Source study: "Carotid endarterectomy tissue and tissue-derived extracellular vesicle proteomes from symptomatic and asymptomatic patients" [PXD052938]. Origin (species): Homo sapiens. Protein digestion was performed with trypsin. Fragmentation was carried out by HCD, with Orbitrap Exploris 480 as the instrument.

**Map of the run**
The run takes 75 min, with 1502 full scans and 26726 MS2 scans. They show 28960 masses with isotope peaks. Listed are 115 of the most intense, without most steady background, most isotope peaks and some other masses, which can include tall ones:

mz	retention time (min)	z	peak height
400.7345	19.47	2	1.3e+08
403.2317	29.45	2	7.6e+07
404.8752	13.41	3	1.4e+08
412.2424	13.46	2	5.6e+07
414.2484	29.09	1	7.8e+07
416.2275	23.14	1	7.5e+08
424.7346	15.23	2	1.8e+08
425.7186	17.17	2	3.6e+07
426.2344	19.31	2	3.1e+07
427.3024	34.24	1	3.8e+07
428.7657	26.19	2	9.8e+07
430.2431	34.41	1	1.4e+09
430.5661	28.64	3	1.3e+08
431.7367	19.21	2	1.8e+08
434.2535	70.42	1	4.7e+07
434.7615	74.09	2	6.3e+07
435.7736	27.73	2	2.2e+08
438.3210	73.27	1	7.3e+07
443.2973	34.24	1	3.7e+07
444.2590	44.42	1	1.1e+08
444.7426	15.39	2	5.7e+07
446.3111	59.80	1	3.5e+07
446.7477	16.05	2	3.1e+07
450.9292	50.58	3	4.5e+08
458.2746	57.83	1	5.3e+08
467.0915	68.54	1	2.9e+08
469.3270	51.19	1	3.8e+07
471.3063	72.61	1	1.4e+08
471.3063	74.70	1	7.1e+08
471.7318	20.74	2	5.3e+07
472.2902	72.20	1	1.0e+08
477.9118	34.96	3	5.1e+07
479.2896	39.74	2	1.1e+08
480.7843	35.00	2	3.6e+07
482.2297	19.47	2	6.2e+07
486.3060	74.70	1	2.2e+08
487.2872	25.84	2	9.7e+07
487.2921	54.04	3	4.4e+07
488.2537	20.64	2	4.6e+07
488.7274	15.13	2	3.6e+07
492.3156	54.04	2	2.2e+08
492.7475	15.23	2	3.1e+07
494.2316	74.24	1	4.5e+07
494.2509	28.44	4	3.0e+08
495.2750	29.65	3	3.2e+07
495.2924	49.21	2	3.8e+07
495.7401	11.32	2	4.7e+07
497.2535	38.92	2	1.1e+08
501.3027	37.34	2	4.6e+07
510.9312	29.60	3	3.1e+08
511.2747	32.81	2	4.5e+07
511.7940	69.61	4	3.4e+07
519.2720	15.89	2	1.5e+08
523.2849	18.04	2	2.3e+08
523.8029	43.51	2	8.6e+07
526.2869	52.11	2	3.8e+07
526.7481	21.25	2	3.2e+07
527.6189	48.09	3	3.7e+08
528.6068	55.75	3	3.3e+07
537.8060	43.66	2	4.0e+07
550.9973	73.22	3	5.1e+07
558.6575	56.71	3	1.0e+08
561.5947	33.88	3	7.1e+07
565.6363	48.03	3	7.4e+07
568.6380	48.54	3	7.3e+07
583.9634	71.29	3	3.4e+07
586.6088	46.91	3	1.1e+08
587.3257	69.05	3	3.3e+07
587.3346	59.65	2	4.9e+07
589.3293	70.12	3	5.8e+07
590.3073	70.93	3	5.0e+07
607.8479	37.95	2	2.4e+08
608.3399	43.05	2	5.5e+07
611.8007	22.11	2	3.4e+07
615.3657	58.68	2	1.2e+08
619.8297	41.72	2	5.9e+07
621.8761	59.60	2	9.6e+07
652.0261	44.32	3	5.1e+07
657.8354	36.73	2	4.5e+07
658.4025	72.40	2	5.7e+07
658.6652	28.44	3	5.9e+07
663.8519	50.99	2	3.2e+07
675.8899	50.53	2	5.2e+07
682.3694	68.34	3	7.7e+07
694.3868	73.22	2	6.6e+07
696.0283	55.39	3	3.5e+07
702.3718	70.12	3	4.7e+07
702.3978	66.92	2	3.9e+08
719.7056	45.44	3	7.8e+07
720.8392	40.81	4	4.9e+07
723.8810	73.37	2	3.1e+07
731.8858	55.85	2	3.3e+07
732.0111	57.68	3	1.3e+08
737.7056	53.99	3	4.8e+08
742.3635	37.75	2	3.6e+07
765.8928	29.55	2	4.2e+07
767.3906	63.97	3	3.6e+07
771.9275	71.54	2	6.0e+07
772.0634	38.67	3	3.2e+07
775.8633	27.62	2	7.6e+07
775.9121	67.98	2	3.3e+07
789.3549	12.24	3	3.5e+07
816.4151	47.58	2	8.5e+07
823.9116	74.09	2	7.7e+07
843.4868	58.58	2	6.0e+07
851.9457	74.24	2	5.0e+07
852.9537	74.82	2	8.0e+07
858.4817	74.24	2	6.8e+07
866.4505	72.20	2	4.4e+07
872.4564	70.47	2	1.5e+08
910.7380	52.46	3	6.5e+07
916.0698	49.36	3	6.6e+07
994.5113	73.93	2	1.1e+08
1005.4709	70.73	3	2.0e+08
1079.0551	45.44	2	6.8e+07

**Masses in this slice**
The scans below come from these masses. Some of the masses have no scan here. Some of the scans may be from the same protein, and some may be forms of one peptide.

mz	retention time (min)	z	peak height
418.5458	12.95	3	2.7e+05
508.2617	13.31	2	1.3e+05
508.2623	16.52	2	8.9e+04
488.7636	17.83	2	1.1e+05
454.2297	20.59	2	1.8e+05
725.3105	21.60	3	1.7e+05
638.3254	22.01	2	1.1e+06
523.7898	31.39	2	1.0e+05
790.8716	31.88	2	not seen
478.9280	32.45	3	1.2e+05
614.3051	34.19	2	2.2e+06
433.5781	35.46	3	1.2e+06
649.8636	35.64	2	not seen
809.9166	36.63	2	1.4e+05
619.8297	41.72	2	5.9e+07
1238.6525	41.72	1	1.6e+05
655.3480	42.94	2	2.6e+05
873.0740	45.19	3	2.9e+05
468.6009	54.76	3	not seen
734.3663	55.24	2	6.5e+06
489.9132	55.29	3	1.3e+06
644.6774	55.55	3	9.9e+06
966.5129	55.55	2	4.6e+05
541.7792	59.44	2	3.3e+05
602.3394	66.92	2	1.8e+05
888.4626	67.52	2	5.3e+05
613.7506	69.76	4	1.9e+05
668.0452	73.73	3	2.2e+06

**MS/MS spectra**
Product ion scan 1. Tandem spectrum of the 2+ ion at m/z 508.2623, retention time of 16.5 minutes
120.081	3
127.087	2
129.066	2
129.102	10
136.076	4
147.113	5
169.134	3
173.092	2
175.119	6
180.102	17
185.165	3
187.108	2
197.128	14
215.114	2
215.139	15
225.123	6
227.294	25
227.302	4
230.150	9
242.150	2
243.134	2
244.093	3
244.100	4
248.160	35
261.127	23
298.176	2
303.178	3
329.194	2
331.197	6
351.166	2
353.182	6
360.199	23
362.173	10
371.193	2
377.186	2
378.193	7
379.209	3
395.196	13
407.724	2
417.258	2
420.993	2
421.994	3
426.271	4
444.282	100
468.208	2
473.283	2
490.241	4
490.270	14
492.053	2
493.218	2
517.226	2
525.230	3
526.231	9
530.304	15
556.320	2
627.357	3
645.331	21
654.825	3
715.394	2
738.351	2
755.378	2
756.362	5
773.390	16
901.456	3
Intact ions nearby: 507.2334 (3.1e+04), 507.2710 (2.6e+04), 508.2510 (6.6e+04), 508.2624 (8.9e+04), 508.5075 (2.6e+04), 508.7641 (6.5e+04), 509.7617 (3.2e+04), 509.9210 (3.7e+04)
Best candidate: ELQDGIGQR [very high]
Fragment matches:
| m/z | ion |
|---|---|
| 175.119 | y1 |
| 215.139 | a2 |
| 225.123 | b2-H2O |
| 243.134 | b2 |
| 303.178 | y2 |
| 353.182 | b3-H2O |
| 360.199 | y3 |
| 371.193 | b3 |
| 378.193 | y7-H2O 2+ |
| 468.208 | b4-H2O |
| 473.283 | y4 |
| 525.230 | b5-H2O |
| 530.304 | y5 |
| 645.331 | y6 |
| 755.378 | y7-H2O |
| 756.362 | y7-NH3 |
| 773.390 | y7 |

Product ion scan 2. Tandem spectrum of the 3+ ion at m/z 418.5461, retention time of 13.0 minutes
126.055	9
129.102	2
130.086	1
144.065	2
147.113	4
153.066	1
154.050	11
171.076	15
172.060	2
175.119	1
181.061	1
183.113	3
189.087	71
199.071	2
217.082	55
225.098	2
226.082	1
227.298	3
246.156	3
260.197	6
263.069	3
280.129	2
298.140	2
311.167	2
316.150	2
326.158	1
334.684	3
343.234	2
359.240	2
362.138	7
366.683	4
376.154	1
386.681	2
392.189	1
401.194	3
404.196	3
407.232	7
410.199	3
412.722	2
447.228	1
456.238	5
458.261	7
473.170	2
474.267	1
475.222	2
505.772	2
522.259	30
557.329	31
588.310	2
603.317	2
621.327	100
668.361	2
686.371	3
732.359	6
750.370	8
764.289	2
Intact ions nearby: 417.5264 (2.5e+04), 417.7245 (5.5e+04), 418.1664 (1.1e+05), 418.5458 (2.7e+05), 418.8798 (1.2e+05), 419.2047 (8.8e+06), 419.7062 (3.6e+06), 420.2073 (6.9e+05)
Best candidate: ENVSHVNDLAR [high]
Fragment matches:
| m/z | ion |
|---|---|
| 175.119 | y1 |
| 226.082 | b2-H2O |
| 246.156 | y2 |
| 359.240 | y3 |
| 412.722 | y7 2+ |
| 456.238 | y8 2+ |
| 474.267 | y4 |
| 505.772 | y9 2+ |
| 588.310 | y5 |
Another precursor seems to contribute: SEVDM(+15.99)LK/2 at m/z 419.20, with y1 147.113, b2 217.082, y2 260.197, b3 316.150, y3 407.232, y4 522.259, y5 621.327, y6 750.370

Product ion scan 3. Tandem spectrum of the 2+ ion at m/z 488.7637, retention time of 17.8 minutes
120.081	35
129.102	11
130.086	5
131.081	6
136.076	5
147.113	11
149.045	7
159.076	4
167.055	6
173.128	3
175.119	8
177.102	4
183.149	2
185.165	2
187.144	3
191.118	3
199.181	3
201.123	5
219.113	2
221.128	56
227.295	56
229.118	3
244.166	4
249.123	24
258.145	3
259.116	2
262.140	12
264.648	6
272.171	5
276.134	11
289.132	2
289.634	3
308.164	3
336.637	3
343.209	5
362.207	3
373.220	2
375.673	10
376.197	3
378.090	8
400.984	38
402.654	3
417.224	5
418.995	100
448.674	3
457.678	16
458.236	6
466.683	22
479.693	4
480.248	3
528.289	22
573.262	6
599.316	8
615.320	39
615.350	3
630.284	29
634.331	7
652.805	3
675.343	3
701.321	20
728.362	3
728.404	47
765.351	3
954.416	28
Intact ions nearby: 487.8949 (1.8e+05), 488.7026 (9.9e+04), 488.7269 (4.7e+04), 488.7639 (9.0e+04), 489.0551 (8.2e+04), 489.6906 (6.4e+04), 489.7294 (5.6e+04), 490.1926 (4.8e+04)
Best candidate: TFISPQQR [high]
Fragment matches:
| m/z | ion |
|---|---|
| 120.081 | imm(F) |
| 175.119 | y1 |
| 221.128 | a2 |
| 249.123 | b2 |
| 264.648 | y4 2+ |
| 308.164 | y5 2+ |
| 362.207 | b3 |
| 480.248 | p-NH3 2+ |
| 528.289 | y4 |
| 615.320 | y5 |
| 728.404 | y6 |

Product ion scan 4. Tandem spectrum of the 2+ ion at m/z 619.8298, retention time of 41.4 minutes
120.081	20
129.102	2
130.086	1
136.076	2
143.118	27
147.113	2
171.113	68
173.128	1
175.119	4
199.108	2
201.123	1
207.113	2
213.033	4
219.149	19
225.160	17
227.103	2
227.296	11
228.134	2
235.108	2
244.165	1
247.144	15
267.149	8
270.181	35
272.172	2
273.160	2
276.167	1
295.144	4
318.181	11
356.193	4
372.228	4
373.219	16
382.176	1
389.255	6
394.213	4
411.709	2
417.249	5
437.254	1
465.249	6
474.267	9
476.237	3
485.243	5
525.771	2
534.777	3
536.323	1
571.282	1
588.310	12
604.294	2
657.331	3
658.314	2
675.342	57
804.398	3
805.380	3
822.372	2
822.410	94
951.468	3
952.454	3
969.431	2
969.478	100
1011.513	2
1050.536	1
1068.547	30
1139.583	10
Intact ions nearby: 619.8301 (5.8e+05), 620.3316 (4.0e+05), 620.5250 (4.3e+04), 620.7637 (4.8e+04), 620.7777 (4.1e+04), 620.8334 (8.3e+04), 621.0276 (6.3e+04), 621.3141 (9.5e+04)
Best candidate: VAVFFSNTPTR [very high]
Fragment matches:
| m/z | ion |
|---|---|
| 120.081 | imm(F) |
| 143.118 | a2 |
| 171.113 | b2 |
| 175.119 | y1 |
| 199.108 | internal TP |
| 207.113 | internal FS-CO |
| 219.149 | internal VF-CO |
| 235.108 | internal FS |
| 247.144 | internal VF |
| 267.149 | internal FF-CO |
| 270.181 | b3 |
| 276.167 | y2 |
| 295.144 | internal FF |
| 318.181 | internal AVF |
| 356.193 | y3-NH3 |
| 373.219 | y3 |
| 382.176 | internal FFS |
| 389.255 | a4 |
| 394.213 | internal VFF |
| 411.709 | y7 2+ |
| 417.249 | b4 |
| 465.249 | internal AVFF |
| 474.267 | y4 |
| 476.237 | y8-H2O 2+ |
| 485.243 | y8 2+ |
| 525.771 | y9-H2O 2+ |
| 534.777 | y9 2+ |
| 571.282 | y5-NH3 |
| 588.310 | y5 |
| 657.331 | y6-H2O |
| 658.314 | y6-NH3 |
| 675.342 | y6 |
| 804.398 | y7-H2O |
| 805.380 | y7-NH3 |
| 822.410 | y7 |
| 951.468 | y8-H2O |
| 952.454 | y8-NH3 |
| 969.478 | y8 |
| 1050.536 | y9-H2O |
| 1068.547 | y9 |
| 1139.583 | y10 |

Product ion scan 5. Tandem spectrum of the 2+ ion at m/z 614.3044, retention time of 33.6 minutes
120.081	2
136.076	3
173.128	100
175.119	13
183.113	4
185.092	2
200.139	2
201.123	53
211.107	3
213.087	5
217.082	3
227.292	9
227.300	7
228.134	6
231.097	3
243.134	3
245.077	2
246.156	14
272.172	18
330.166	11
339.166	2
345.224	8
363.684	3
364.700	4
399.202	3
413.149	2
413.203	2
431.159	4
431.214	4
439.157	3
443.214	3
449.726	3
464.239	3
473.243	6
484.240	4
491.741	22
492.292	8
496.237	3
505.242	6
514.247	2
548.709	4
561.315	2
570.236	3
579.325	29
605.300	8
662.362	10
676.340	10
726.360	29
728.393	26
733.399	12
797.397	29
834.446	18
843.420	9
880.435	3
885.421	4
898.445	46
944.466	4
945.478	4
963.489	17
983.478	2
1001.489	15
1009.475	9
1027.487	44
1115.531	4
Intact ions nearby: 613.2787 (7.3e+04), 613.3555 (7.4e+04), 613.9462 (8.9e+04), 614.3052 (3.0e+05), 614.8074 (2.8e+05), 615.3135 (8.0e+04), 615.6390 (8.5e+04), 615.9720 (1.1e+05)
Best candidate: SLETAM(+15.99)SFVAR [very high]
Fragment matches:
| m/z | ion |
|---|---|
| 120.081 | imm(F) |
| 173.128 | a2 |
| 175.119 | y1 |
| 183.113 | b2-H2O |
| 201.123 | b2 |
| 213.087 | internal ET-H2O |
| 231.097 | internal ET |
| 243.134 | internal LE |
| 246.156 | y2 |
| 330.166 | b3 |
| 345.224 | y3 |
| 363.684 | y6 2+ |
| 399.202 | y7 2+ |
| 413.203 | b4-H2O |
| 431.214 | b4 |
| 449.726 | y8 2+ |
| 484.240 | b5-H2O |
| 492.292 | y4 |
| 505.242 | y9-H2O 2+ |
| 514.247 | y9 2+ |
| 561.315 | y5-H2O |
| 579.325 | y5 |
| 605.300 | p-H2O 2+ |
| 662.362 | y6-CH4SO |
| 726.360 | y6 |
| 733.399 | y7-CH4SO |
| 797.397 | y7 |
| 834.446 | y8-CH4SO |
| 880.435 | y8-H2O |
| 898.445 | y8 |
| 963.489 | y9-CH4SO |
| 1009.475 | y9-H2O |
| 1027.487 | y9 |

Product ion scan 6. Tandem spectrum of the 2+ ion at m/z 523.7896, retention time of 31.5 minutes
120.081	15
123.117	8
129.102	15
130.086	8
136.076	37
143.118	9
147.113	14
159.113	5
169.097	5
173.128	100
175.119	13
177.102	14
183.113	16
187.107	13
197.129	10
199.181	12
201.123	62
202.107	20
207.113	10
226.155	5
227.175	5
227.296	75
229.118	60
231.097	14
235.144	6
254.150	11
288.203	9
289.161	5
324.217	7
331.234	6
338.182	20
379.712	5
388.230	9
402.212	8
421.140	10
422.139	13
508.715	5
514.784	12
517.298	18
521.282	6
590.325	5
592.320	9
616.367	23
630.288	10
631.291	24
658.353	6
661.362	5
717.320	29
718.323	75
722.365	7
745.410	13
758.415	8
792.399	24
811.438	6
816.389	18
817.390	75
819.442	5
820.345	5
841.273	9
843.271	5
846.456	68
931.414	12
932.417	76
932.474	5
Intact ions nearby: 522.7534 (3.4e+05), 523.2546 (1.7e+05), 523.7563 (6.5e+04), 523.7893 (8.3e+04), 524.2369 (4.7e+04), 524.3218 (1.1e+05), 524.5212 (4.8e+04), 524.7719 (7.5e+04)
Best candidate: SITEVGEALK [very high]
Fragment matches:
| m/z | ion |
|---|---|
| 129.102 | y1-H2O |
| 130.086 | y1-NH3 |
| 147.113 | y1 |
| 173.128 | a2 |
| 183.113 | b2-H2O |
| 201.123 | b2 |
| 331.234 | y3 |
| 514.784 | p-H2O 2+ |
| 517.298 | y5 |
| 616.367 | y6 |
| 745.410 | y7 |
| 846.456 | y8 |
Another precursor seems to contribute: IDVSYEYR/2 at m/z 522.75, with y1 175.119, b2 229.118, y2 338.182, y4 630.288, y5 717.320, y6 816.389, y7 931.414

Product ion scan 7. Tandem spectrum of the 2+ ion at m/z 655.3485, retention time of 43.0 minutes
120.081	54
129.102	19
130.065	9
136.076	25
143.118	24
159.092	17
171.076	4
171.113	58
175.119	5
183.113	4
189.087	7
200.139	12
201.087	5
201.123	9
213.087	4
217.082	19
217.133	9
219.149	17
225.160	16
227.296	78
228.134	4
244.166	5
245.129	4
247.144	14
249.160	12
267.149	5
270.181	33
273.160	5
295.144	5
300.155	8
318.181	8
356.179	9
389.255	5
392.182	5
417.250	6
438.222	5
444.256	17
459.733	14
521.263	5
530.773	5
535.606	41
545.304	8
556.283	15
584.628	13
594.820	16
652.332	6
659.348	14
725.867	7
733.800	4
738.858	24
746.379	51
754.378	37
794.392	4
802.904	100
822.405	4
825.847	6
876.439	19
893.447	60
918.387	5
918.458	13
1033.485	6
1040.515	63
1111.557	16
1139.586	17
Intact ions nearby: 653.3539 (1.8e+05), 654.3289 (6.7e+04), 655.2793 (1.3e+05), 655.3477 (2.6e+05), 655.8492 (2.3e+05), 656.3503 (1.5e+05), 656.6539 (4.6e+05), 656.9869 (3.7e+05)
Compared with scan 4, the neutral mass is about 71.04 Da heavier. Shared peaks include scan 4's b2, b3 and b4. Moved by the same mass: scan 4's y3 to 444.256 (y4 here), y4 to 545.304 (y5 here), y5 to 659.348 (y6 here), y6 to 746.379 (y7 here), y7 to 893.447 (y8 here).
Best candidate: VAVFFSNTPTRA [very high]
Fragment matches:
| m/z | ion |
|---|---|
| 120.081 | imm(F) |
| 143.118 | a2 |
| 171.113 | b2 |
| 270.181 | b3 |
| 300.155 | internal TPT |
| 318.181 | internal AVF |
| 389.255 | a4 |
| 417.250 | b4 |
| 438.222 | y8-H2O 2+ |
| 444.256 | y4 |
| 545.304 | y5 |
| 659.348 | y6 |
| 746.379 | y7 |
| 893.447 | y8 |
| 1040.515 | y9 |
| 1139.586 | y10 |

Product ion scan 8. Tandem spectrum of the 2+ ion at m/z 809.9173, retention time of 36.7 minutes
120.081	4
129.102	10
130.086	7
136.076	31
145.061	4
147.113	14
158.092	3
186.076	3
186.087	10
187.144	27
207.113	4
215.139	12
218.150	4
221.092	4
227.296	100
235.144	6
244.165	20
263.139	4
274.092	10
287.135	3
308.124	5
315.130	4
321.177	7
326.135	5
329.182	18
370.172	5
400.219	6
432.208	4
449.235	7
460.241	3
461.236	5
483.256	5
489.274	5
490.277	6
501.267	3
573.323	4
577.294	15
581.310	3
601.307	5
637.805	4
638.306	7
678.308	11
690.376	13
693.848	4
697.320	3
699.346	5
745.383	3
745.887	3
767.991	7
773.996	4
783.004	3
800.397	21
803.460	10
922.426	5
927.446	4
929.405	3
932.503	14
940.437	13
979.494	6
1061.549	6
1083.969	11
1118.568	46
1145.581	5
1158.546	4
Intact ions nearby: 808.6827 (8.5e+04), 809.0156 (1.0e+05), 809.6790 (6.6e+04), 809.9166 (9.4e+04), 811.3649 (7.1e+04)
Best candidate: TLNATGEEIIQQSSK [very high]
Fragment matches:
| m/z | ion |
|---|---|
| 129.102 | y1-H2O |
| 130.086 | y1-NH3 |
| 147.113 | y1 |
| 187.144 | a2 |
| 215.139 | b2 |
| 287.135 | internal NAT |
| 321.177 | y3 |
| 329.182 | b3 |
| 400.219 | b4 |
| 432.208 | y4-NH3 |
| 449.235 | y4 |
| 483.256 | b5-H2O |
| 501.267 | b5 |
| 577.294 | y5 |
| 601.307 | y11-H2O 2+ |
| 690.376 | y6 |
| 693.848 | y13-H2O 2+ |
| 803.460 | y7 |
| 932.503 | y8 |
| 1061.549 | y9 |
| 1118.568 | y10 |

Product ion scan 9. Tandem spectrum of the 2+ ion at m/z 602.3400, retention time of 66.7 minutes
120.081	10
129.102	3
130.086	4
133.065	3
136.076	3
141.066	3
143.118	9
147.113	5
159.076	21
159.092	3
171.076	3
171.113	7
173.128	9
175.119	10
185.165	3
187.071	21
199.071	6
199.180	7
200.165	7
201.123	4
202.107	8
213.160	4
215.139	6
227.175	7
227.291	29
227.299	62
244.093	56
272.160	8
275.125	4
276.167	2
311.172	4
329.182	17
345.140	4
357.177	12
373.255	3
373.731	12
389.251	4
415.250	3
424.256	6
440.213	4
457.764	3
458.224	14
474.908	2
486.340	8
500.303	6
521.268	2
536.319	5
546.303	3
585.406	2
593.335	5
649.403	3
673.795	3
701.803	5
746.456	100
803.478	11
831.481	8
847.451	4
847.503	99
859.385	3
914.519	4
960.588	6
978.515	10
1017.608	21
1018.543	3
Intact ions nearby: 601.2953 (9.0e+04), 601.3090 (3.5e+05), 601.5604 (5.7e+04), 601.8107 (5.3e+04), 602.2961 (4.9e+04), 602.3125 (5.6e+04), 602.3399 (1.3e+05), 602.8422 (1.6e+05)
Best candidate: DAGITPLFLTR [very high]
Fragment matches:
| m/z | ion |
|---|---|
| 120.081 | imm(F) |
| 143.118 | internal GI-CO |
| 159.076 | a2 |
| 171.113 | internal GI |
| 175.119 | y1 |
| 187.071 | b2 |
| 215.139 | internal IT |
| 244.093 | b3 |
| 272.160 | internal GIT |
| 276.167 | y2 |
| 329.182 | a4 |
| 357.177 | b4 |
| 373.731 | y6 2+ |
| 389.251 | y3 |
| 415.250 | y7-H2O 2+ |
| 424.256 | y7 2+ |
| 440.213 | b5-H2O |
| 458.224 | b5 |
| 500.303 | y9-H2O 2+ |
| 536.319 | y4 |
| 593.335 | p-H2O 2+ |
| 649.403 | y5 |
| 746.456 | y6 |
| 847.503 | y7 |
| 960.588 | y8 |
| 1017.608 | y9 |

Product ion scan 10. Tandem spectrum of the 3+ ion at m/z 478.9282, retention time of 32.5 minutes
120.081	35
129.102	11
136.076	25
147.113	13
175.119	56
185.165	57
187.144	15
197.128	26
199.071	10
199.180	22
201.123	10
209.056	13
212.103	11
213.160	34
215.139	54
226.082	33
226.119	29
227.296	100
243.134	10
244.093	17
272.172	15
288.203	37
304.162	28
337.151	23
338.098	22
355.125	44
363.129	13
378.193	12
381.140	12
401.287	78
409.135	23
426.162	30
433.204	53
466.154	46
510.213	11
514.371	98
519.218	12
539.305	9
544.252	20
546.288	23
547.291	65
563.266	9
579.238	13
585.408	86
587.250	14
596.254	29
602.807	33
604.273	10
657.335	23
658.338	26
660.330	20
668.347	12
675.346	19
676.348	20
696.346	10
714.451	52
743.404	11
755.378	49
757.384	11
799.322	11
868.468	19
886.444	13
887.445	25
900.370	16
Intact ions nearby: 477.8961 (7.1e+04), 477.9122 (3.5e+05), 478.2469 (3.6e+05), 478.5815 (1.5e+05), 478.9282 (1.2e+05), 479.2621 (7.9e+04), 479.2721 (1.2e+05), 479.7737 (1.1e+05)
Best candidate: LVEPQISELNHR [very high]
Fragment matches:
| m/z | ion |
|---|---|
| 175.119 | y1 |
| 185.165 | a2 |
| 213.160 | b2 |
| 378.193 | y6 2+ |
| 539.305 | y4 |
| 547.291 | y9 2+ |
| 602.807 | y10-H2O 2+ |
| 668.347 | y5 |
| 755.378 | y6 |
| 868.468 | y7 |
Another precursor seems to contribute: EFRELPNIEER/3 at m/z 477.91, with y2 304.162, y3 433.204, y4 546.288, y5 660.330, b5 675.346, y6 757.384, b7 886.444

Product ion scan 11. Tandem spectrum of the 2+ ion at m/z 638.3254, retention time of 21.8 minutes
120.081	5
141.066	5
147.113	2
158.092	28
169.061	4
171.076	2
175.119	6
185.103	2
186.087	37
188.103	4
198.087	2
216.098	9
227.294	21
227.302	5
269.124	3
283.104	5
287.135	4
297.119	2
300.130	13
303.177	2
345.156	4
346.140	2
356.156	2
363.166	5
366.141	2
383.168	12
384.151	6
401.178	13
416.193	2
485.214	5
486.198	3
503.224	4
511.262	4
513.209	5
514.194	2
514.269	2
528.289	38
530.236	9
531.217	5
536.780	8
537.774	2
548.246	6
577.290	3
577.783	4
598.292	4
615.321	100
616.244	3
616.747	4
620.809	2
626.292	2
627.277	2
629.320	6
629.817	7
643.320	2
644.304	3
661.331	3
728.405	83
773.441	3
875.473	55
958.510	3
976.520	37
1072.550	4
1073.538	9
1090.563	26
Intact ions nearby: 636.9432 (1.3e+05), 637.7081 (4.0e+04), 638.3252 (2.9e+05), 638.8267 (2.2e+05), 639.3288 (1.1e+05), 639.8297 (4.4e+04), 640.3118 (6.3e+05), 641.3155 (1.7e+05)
Against scan 3, this peptide measures about 299.12 Da heavier. Shared peaks include that scan's y1, y4, y5 and y6. Moved by the same mass: that scan's b2 to 548.246 (b5 here), b3 to 661.331 (b6 here).
Best candidate: NANTFISPQQR [very high]
Fragment matches:
| m/z | ion |
|---|---|
| 120.081 | imm(F) |
| 158.092 | a2 |
| 169.061 | b2-NH3 |
| 175.119 | y1 |
| 186.087 | b2 |
| 188.103 | internal NT-CO |
| 198.087 | internal NT-H2O |
| 216.098 | internal NT |
| 269.124 | internal ANT-H2O |
| 283.104 | b3-NH3 |
| 287.135 | internal ANT |
| 300.130 | b3 |
| 303.177 | y2 |
| 345.156 | internal NTF-H2O |
| 363.166 | internal NTF |
| 383.168 | b4-H2O |
| 384.151 | b4-NH3 |
| 401.178 | b4 |
| 511.262 | y4-NH3 |
| 528.289 | y4 |
| 530.236 | b5-H2O |
| 531.217 | b5-NH3 |
| 536.780 | y9-H2O 2+ |
| 548.246 | b5 |
| 598.292 | y5-NH3 |
| 615.321 | y5 |
| 629.320 | p-H2O 2+ |
| 629.817 | p-NH3 2+ |
| 643.320 | b6-H2O |
| 644.304 | b6-NH3 |
| 661.331 | b6 |
| 728.405 | y6 |
| 875.473 | y7 |
| 958.510 | y8-H2O |
| 976.520 | y8 |
| 1072.550 | y9-H2O |
| 1073.538 | y9-NH3 |
| 1090.563 | y9 |

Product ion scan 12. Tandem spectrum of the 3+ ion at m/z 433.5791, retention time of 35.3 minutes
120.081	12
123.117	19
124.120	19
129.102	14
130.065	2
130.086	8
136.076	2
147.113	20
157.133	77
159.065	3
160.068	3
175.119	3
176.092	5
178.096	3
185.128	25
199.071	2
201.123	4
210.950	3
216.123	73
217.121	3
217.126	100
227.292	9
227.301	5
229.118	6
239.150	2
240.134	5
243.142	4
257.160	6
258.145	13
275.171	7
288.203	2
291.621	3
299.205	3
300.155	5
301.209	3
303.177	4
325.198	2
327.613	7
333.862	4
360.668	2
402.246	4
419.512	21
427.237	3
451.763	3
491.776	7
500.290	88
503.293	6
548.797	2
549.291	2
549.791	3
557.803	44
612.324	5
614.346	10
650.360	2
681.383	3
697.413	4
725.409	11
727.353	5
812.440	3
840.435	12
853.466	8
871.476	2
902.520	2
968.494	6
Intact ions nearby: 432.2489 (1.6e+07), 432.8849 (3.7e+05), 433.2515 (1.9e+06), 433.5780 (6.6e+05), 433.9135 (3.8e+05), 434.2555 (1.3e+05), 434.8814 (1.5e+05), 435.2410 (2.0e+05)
Best candidate: ALDPARWTIQK [very high]
Fragment matches:
| m/z | ion |
|---|---|
| 129.102 | y1-H2O |
| 130.086 | y1-NH3 |
| 147.113 | y1 |
| 157.133 | a2 |
| 185.128 | b2 |
| 201.123 | internal LD-CO |
| 229.118 | internal LD |
| 257.160 | y2-H2O |
| 258.145 | y2-NH3 |
| 275.171 | y2 |
| 300.155 | b3 |
| 325.198 | internal PAR |
| 333.862 | y8 3+ |
| 451.763 | y7 2+ |
| 491.776 | y8-NH3 2+ |
| 500.290 | y8 2+ |
| 548.797 | y9-H2O 2+ |
| 549.291 | y9-NH3 2+ |
| 549.791 | y9-NH3 2+ 13C |
| 557.803 | y9 2+ |
| 612.324 | internal PARWT |
| 614.346 | y10 2+ |
| 725.409 | internal PARWTI |
| 902.520 | y7 |

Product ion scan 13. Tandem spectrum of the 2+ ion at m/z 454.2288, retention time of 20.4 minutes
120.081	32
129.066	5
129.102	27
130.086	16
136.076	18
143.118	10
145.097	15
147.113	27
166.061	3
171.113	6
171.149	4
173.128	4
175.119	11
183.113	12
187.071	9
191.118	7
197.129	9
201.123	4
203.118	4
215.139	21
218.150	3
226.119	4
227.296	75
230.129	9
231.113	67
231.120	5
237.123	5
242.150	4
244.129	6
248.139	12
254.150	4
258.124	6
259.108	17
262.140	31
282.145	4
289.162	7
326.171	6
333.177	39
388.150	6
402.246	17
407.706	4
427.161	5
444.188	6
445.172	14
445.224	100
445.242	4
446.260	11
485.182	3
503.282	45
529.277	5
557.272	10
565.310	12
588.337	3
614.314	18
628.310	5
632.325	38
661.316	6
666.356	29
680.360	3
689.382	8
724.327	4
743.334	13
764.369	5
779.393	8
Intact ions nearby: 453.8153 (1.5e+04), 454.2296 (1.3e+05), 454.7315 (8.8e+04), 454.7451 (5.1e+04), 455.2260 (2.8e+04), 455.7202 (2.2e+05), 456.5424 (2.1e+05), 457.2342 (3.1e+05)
Best candidate: QFEGLADK [very high]
Fragment matches:
| m/z | ion |
|---|---|
| 120.081 | imm(F) |
| 129.102 | y1-H2O |
| 130.086 | y1-NH3 |
| 143.118 | internal GL-CO |
| 147.113 | y1 |
| 171.113 | internal GL |
| 187.071 | internal EG |
| 242.150 | internal GLA |
| 244.129 | y2-H2O |
| 248.139 | a2 |
| 258.124 | b2-H2O |
| 259.108 | b2-NH3 |
| 262.140 | y2 |
| 333.177 | y3 |
| 388.150 | b3-NH3 |
| 444.188 | b4-H2O |
| 445.172 | b4-NH3 |
| 445.224 | p-H2O 2+ |
| 446.260 | y4 |
| 503.282 | y5 |
| 557.272 | b5-H2O |
| 614.314 | y6-H2O |
| 628.310 | b6-H2O |
| 632.325 | y6 |
| 743.334 | b7-H2O |
| 779.393 | y7 |

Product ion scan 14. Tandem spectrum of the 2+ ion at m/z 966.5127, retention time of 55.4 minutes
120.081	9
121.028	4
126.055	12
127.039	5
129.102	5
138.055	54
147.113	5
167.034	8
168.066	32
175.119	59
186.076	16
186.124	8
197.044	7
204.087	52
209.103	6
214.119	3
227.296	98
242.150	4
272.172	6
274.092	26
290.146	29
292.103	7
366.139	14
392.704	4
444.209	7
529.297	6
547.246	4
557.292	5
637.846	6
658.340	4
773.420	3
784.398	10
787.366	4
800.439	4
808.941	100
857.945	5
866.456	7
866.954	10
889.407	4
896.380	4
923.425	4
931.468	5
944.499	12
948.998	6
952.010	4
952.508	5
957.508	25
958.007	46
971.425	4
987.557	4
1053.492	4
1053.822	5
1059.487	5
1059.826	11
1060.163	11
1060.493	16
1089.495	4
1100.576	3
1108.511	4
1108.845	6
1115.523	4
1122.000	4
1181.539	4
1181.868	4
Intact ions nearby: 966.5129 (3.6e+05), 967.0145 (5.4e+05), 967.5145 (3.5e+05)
Best candidate: LSDAGITPLFLTRQEDR [very high]
Fragment matches:
| m/z | ion |
|---|---|
| 120.081 | imm(F) |
| 175.119 | y1 |
| 242.150 | internal AGI |
| 290.146 | y2 |
| 444.209 | b5 |
| 529.297 | a6 |
| 547.246 | y4 |
| 557.292 | b6 |
| 637.846 | y10 2+ |
| 658.340 | b7 |
| 773.420 | y13 2+ |
| 787.366 | y6-NH3 |
| 808.941 | y14 2+ |
| 857.945 | y15-NH3 2+ |
| 866.456 | y15 2+ |
| 866.954 | y15 2+ 13C |
| 957.508 | p-H2O 2+ |
| 958.007 | p-NH3 2+ |

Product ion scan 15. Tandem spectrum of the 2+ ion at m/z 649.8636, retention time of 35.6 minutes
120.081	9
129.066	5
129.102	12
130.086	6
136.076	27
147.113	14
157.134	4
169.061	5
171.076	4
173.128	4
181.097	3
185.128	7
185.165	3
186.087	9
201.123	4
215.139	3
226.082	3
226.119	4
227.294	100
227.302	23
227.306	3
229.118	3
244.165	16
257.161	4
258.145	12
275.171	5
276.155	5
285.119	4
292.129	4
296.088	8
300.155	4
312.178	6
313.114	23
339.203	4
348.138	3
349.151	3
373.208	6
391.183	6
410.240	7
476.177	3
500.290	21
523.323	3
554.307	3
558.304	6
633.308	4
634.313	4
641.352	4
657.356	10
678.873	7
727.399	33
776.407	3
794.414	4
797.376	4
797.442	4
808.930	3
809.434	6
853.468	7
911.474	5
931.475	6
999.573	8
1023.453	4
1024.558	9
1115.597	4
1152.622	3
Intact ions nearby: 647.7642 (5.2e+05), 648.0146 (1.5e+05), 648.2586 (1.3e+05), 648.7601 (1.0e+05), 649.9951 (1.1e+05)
Same neutral mass as scan 12, in a different charge state and at about the same time. Shared peaks include that scan's b2, b3, y1, y2 and y8 2+.
Best candidate: ALDPARWTIQK [very high]
Fragment matches:
| m/z | ion |
|---|---|
| 129.102 | y1-H2O |
| 130.086 | y1-NH3 |
| 147.113 | y1 |
| 157.134 | a2 |
| 185.128 | b2 |
| 257.161 | y2-H2O |
| 258.145 | y2-NH3 |
| 275.171 | y2 |
| 300.155 | b3 |
| 500.290 | y8 2+ |
| 641.352 | p-NH3 2+ |
| 911.474 | b8 |
| 999.573 | y8 |
| 1024.558 | b9 |
| 1152.622 | b10 |

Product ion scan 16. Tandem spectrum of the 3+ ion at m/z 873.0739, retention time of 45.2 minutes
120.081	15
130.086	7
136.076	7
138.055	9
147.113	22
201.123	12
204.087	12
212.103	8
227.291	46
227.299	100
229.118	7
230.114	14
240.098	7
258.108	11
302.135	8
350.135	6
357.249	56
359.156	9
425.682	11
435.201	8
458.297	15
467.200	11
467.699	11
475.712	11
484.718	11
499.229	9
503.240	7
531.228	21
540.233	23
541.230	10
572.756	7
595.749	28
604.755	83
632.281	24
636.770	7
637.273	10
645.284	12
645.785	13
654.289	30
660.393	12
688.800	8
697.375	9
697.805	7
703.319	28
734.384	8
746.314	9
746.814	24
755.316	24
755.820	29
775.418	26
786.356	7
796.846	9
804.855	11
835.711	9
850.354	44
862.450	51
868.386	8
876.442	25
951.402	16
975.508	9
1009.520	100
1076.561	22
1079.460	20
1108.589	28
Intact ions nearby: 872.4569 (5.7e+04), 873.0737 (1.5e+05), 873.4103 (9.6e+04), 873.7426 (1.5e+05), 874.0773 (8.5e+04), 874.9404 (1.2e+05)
Best candidate: ARM(+15.99)QEAM(+15.99)TQEVSDVFSDTTTPIK [very high]
Fragment matches:
| m/z | ion |
|---|---|
| 120.081 | imm(F) |
| 130.086 | y1-NH3 |
| 147.113 | y1 |
| 201.123 | internal EV-CO |
| 212.103 | internal TQ-H2O |
| 229.118 | internal EV |
| 230.114 | internal TQ |
| 240.098 | internal QE-H2O |
| 258.108 | internal QE |
| 302.135 | internal VSD |
| 350.135 | internal FSD |
| 357.249 | y3 |
| 359.156 | internal TQE |
| 425.682 | b7 2+ |
| 458.297 | y4 |
| 467.200 | b8-H2O 2+ |
| 467.699 | b8-H2O 2+ 13C |
| 503.240 | b4 |
| 531.228 | b9-H2O 2+ |
| 540.233 | b9 2+ |
| 595.749 | b10-H2O 2+ |
| 604.755 | b10 2+ |
| 632.281 | b5 |
| 645.284 | b11-H2O 2+ |
| 645.785 | b11-H2O 2+ 13C |
| 654.289 | b11 2+ |
| 660.393 | y6 |
| 688.800 | b12-H2O 2+ |
| 697.805 | b12 2+ |
| 703.319 | b6 |
| 746.314 | b13-H2O 2+ |
| 755.316 | b13 2+ |
| 755.820 | b13 2+ 13C |
| 775.418 | y7 |
| 786.356 | b7-CH4SO |
| 804.855 | b14 2+ |
| 850.354 | b7 |
| 862.450 | y8 |
| 951.402 | b8 |
| 1009.520 | y9 |
| 1079.460 | b9 |
| 1108.589 | y10 |

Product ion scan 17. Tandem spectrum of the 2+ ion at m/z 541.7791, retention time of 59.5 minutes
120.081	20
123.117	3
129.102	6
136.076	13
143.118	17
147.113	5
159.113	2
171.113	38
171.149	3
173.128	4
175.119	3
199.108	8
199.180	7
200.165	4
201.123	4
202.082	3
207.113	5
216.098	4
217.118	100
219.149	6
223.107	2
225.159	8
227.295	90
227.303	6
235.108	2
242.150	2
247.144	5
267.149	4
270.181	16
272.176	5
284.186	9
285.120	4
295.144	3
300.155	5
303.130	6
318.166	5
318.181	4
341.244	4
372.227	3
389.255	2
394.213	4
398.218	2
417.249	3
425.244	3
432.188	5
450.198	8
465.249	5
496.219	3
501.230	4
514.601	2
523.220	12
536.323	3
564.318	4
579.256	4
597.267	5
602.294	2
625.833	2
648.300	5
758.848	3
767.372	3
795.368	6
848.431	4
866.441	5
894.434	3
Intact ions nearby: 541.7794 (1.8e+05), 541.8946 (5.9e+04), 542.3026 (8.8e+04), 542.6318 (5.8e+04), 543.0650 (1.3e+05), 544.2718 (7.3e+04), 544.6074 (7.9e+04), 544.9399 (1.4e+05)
Compared with scan 4, the neutral mass is about 156.10 Da lighter. The peaks in common include that scan's b2, b3 and b4. Moved by the same mass: that scan's y3 to 217.118 (y2 here), y4 to 318.166 (y3 here).
Best candidate: VAVFFSNTPT [very high]
Fragment matches:
| m/z | ion |
|---|---|
| 120.081 | imm(F) |
| 143.118 | a2 |
| 171.113 | b2 |
| 199.108 | y2-H2O |
| 202.082 | internal SN |
| 207.113 | internal FS-CO |
| 216.098 | internal NT |
| 217.118 | y2 |
| 219.149 | internal VF-CO |
| 235.108 | internal FS |
| 247.144 | internal VF |
| 267.149 | internal FF-CO |
| 270.181 | b3 |
| 285.120 | internal SNT-H2O |
| 295.144 | internal FF |
| 300.155 | y3-H2O |
| 303.130 | internal SNT |
| 318.166 | y3 |
| 318.181 | internal AVF |
| 389.255 | a4 |
| 394.213 | internal VFF |
| 417.249 | b4 |
| 450.198 | internal FSNT |
| 465.249 | internal AVFF |
| 496.219 | internal FFSN |
| 501.230 | y5-H2O |
| 536.323 | a5 |
| 564.318 | b5 |
| 648.300 | y6-H2O |
| 795.368 | y7-H2O |
| 848.431 | b8-H2O |
| 866.441 | b8 |
| 894.434 | y8-H2O |

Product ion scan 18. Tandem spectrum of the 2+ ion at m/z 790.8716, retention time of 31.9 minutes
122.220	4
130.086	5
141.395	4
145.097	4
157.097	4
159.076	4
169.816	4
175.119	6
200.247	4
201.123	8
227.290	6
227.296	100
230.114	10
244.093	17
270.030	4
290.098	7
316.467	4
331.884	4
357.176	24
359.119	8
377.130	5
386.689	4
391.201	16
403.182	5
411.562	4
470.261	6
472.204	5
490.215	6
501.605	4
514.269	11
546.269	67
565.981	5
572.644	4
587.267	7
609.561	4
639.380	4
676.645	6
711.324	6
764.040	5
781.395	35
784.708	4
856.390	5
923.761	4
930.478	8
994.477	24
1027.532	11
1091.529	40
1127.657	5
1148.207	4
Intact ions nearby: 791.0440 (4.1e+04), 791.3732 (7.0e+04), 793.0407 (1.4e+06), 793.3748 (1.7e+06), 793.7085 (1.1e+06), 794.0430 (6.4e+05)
Best candidate: ISSDSPPSVQFM(+15.99)NR [high]
Fragment matches:
| m/z | ion |
|---|---|
| 175.119 | y1 |
| 201.123 | b2 |
| 290.098 | internal SSD |
| 377.130 | internal SSDS |
| 403.182 | b4 |
| 472.204 | b5-H2O |
| 490.215 | b5 |
| 514.269 | y9-CH4SO 2+ |
| 546.269 | y9 2+ |
| 587.267 | b6 |
| 711.324 | y5 |
| 930.478 | y8-CH4SO |
| 994.477 | y8 |
| 1027.532 | y9-CH4SO |
| 1091.529 | y9 |

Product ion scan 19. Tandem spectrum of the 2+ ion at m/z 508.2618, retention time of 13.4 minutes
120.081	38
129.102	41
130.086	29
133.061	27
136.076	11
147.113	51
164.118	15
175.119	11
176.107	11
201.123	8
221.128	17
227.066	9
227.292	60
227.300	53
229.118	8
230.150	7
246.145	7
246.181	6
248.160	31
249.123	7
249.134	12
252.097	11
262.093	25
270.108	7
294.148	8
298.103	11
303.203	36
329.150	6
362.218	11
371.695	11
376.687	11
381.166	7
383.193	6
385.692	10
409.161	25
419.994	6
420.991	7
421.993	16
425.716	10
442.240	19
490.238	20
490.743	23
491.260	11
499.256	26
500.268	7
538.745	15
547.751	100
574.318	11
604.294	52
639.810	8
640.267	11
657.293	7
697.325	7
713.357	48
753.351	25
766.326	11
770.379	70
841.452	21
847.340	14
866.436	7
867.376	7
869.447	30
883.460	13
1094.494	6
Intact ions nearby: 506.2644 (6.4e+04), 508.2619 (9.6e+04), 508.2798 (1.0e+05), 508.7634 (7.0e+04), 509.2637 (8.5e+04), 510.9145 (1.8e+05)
Best candidate: none found

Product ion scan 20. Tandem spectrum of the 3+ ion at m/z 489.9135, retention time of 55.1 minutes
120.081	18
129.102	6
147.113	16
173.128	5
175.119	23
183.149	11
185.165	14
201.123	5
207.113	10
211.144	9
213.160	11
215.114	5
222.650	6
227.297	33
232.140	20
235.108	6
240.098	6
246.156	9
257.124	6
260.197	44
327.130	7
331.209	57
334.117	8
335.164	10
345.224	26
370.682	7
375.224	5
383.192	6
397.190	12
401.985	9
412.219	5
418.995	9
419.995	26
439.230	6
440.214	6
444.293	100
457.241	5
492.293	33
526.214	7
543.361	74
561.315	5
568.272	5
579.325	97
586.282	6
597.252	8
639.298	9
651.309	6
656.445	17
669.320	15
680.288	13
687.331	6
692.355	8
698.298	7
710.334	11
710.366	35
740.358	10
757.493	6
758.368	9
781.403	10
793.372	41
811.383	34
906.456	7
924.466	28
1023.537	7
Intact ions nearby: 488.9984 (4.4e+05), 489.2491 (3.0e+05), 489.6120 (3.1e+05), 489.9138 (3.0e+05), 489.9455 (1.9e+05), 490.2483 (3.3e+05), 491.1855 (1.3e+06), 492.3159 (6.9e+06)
Compared with scan 5, the neutral mass is about 240.12 Da heavier. Shared peaks include that scan's y1, y2, y3, y4 and y5.
Best candidate: QQSLETAMSFVAR [very high]
Fragment matches:
| m/z | ion |
|---|---|
| 120.081 | imm(F) |
| 175.119 | y1 |
| 240.098 | b2-NH3 |
| 246.156 | y2 |
| 257.124 | b2 |
| 327.130 | b3-NH3 |
| 345.224 | y3 |
| 439.230 | b4-H2O |
| 440.214 | b4-NH3 |
| 457.241 | b4 |
| 492.293 | y4 |
| 561.315 | y5-H2O |
| 568.272 | b5-H2O |
| 579.325 | y5 |
| 586.282 | b5 |
| 669.320 | b6-H2O |
| 687.331 | b6 |
| 692.355 | y6-H2O |
| 710.366 | y6 |
| 740.358 | b7-H2O |
| 758.368 | b7 |
| 781.403 | y7 |
Another precursor seems to contribute: IPPDSEATLVLVGR/3 at m/z 489.61, with b2 211.144, y2 232.140, y3 331.209, y4 444.293, y5 543.361, b6 639.298, y6 656.445, b7 710.334, y7 757.493, b8 811.383, b9 924.466, b10 1023.537

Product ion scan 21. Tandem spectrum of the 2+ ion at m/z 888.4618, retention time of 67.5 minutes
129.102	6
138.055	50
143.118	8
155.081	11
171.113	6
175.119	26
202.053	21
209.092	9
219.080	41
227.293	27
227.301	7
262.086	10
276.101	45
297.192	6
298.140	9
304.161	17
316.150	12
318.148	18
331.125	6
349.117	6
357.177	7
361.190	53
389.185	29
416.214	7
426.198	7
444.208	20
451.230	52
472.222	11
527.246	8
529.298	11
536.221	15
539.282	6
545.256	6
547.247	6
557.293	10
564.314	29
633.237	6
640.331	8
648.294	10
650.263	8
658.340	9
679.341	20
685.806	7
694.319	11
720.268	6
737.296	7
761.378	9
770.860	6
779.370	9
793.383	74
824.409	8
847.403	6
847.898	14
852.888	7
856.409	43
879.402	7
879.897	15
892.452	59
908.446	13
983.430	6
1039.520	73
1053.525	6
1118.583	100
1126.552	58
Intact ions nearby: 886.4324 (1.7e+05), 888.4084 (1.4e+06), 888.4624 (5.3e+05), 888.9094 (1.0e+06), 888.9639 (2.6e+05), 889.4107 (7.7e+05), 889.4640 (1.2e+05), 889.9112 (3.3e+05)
Against scan 14, this peptide measures about 156.10 Da lighter. The peaks in common include that scan's b5, b6 and b7.
Best candidate: LSDAGITPLFLTRQED [very high]
Fragment matches:
| m/z | ion |
|---|---|
| 298.140 | b3-H2O |
| 316.150 | b3 |
| 416.214 | a5 |
| 426.198 | b5-H2O |
| 444.208 | b5 |
| 529.298 | a6 |
| 539.282 | b6-H2O |
| 547.247 | y4 |
| 557.293 | b6 |
| 640.331 | b7-H2O |
| 648.294 | y5 |
| 658.340 | b7 |
| 761.378 | y6 |
| 908.446 | y7 |
| 1118.583 | y9 |

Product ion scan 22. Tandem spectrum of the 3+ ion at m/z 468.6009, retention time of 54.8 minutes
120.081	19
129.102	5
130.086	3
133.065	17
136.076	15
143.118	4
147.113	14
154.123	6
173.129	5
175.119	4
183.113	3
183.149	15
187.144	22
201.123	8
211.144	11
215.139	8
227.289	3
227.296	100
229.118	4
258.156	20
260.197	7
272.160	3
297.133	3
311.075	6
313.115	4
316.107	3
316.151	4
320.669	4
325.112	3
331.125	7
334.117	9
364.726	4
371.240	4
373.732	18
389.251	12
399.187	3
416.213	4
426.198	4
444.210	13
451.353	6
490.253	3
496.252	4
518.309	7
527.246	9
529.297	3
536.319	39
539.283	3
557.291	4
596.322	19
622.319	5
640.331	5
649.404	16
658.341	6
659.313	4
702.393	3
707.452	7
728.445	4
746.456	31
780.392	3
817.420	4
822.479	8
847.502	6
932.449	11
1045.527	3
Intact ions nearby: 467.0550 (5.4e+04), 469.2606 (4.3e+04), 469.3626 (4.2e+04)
Against scan 9, the neutral mass is about 200.12 Da heavier. Shared peaks include scan 9's y1, y3, y4, y5, y6, y6 2+ and y7. Moved by the same mass: that scan's b3 to 444.210 (b5 here), b4 to 557.291 (b6 here), b5 to 658.341 (b7 here).
Best candidate: LSDAGITPLFLTR [very high]
Fragment matches:
| m/z | ion |
|---|---|
| 120.081 | imm(F) |
| 173.129 | a2 |
| 175.119 | y1 |
| 183.113 | b2-H2O |
| 201.123 | b2 |
| 258.156 | y2-H2O |
| 272.160 | internal GIT |
| 316.151 | b3 |
| 331.125 | internal SDAG |
| 364.726 | y6-H2O 2+ |
| 371.240 | y3-H2O |
| 373.732 | y6 2+ |
| 389.251 | y3 |
| 416.213 | a5 |
| 426.198 | b5-H2O |
| 444.210 | b5 |
| 518.309 | y4-H2O |
| 529.297 | a6 |
| 536.319 | y4 |
| 539.283 | b6-H2O |
| 557.291 | b6 |
| 640.331 | b7-H2O |
| 649.404 | y5 |
| 658.341 | b7 |
| 702.393 | p 2+ |
| 728.445 | y6-H2O |
| 746.456 | y6 |
| 847.502 | y7 |

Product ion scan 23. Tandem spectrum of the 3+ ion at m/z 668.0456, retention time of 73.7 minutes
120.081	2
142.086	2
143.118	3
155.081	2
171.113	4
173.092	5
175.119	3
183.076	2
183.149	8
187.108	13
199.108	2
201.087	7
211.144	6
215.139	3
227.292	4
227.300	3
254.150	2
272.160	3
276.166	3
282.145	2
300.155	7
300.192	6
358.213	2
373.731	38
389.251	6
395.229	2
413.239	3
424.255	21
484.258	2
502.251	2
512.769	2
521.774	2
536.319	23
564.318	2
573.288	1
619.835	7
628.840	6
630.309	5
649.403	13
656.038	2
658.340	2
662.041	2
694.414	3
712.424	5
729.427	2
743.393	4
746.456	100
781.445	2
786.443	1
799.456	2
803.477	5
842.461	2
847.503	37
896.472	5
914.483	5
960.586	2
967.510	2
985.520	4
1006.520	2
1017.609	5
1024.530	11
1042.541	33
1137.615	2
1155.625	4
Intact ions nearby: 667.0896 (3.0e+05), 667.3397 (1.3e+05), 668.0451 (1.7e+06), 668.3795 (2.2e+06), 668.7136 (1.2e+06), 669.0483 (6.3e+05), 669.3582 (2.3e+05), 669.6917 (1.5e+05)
Relative to scan 22, this peptide measures about 598.33 Da heavier. Shared peaks include scan 22's y1, y3, y4, y5, y6, y6 2+ and y7. Shifted by that mass: that scan's b2 to 799.456 (b7 here), b3 to 914.483 (b8 here), b5 to 1042.541 (b10 here), b6 to 1155.625 (b11 here).
Best candidate: EAVLK(+58.01)LSDAGITPLFLTR [moderate]
Fragment matches:
| m/z | ion |
|---|---|
| 120.081 | imm(F) |
| 143.118 | internal AV-CO |
| 171.113 | internal AV |
| 173.092 | a2 |
| 175.119 | y1 |
| 183.076 | b2-H2O |
| 183.149 | internal PL-CO |
| 199.108 | internal TP |
| 201.087 | b2 |
| 211.144 | internal PL |
| 215.139 | internal IT |
| 272.160 | a3 |
| 276.166 | y2 |
| 282.145 | b3-H2O |
| 300.155 | b3 |
| 300.192 | internal LK(+58.01) |
| 358.213 | internal PLF |
| 373.731 | y6 2+ |
| 389.251 | y3 |
| 395.229 | b4-H2O |
| 413.239 | b4 |
| 424.255 | y7 2+ |
| 484.258 | b9-H2O 2+ |
| 502.251 | internal K(+58.01)LSD |
| 512.769 | b10-H2O 2+ |
| 521.774 | b10 2+ |
| 536.319 | y4 |
| 619.835 | b12-H2O 2+ |
| 628.840 | b12 2+ |
| 649.403 | y5 |
| 662.041 | p-H2O 3+ |
| 694.414 | b6-H2O |
| 712.424 | b6 |
| 729.427 | y6-NH3 |
| 746.456 | y6 |
| 781.445 | b7-H2O |
| 786.443 | y14-H2O 2+ |
| 799.456 | b7 |
| 847.503 | y7 |
| 896.472 | b8-H2O |
| 914.483 | b8 |
| 960.586 | y8 |
| 967.510 | b9-H2O |
| 985.520 | b9 |
| 1017.609 | y9 |
| 1024.530 | b10-H2O |
| 1042.541 | b10 |
| 1137.615 | b11-H2O |
| 1155.625 | b11 |

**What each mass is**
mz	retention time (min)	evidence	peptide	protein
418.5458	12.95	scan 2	ENVSHVNDLAR	DMD
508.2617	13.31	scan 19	unknown	-
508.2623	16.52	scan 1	ELQDGIGQR	DMD
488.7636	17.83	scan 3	TFISPQQR	MGP
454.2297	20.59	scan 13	QFEGLADK	ERLIN2
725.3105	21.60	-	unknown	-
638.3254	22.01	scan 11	NANTFISPQQR	MGP
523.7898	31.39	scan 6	SITEVGEALK	DMD
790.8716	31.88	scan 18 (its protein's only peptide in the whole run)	ISSDSPPSVQFM(+15.99)NR	CXCL16 (rests on one peptide)
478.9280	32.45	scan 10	LVEPQISELNHR	DMD
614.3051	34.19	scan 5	SLETAM(+15.99)SFVAR	COL6A3
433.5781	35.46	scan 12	ALDPARWTIQK	AOC3
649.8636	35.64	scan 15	ALDPARWTIQK	AOC3
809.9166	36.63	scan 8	TLNATGEEIIQQSSK	DMD
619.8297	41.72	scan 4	VAVFFSNTPTR	COL6A3
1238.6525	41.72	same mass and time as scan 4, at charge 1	VAVFFSNTPTR	COL6A3
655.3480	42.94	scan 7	VAVFFSNTPTRA	COL6A3
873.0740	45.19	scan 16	ARM(+15.99)QEAM(+15.99)TQEVSDVFSDTTTPIK	VCL
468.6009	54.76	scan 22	LSDAGITPLFLTR	COL6A3
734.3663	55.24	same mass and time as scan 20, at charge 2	QQSLETAMSFVAR	COL6A3
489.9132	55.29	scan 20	QQSLETAMSFVAR	COL6A3
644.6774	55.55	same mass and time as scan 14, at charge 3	LSDAGITPLFLTRQEDR	COL6A3
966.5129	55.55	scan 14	LSDAGITPLFLTRQEDR	COL6A3
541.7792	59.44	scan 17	VAVFFSNTPT	COL6A3
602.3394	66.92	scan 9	DAGITPLFLTR	COL6A3
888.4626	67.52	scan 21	LSDAGITPLFLTRQED	COL6A3
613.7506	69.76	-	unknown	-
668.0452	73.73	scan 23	EAVLK(+58.01)LSDAGITPLFLTR (uncertain)	COL6A3, if the peptide is right

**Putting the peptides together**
- Scans 1, 2, 6, 8 and 10: 5 peptides of Dystrophin (DMD, P11532). These scans cover residues 1630-1639, 1752-1763, 2147-2155, 2161-2175 and 2990-3000 of its 3685 residues.
- Scans 3 and 11: 2 peptides of Matrix Gla protein (MGP, P08493). These scans cover residues 39-49 of its 103 residues.
- Scans 4, 5, 7, 9, 14, 17, 20, 21 and 22: 9 peptides of Collagen alpha-3(VI) chain (COL6A3, P12111). These scans cover residues 2484-2496, 2511-2522 and 2533-2549 of its 3177 residues. Scan 23 may belong here too.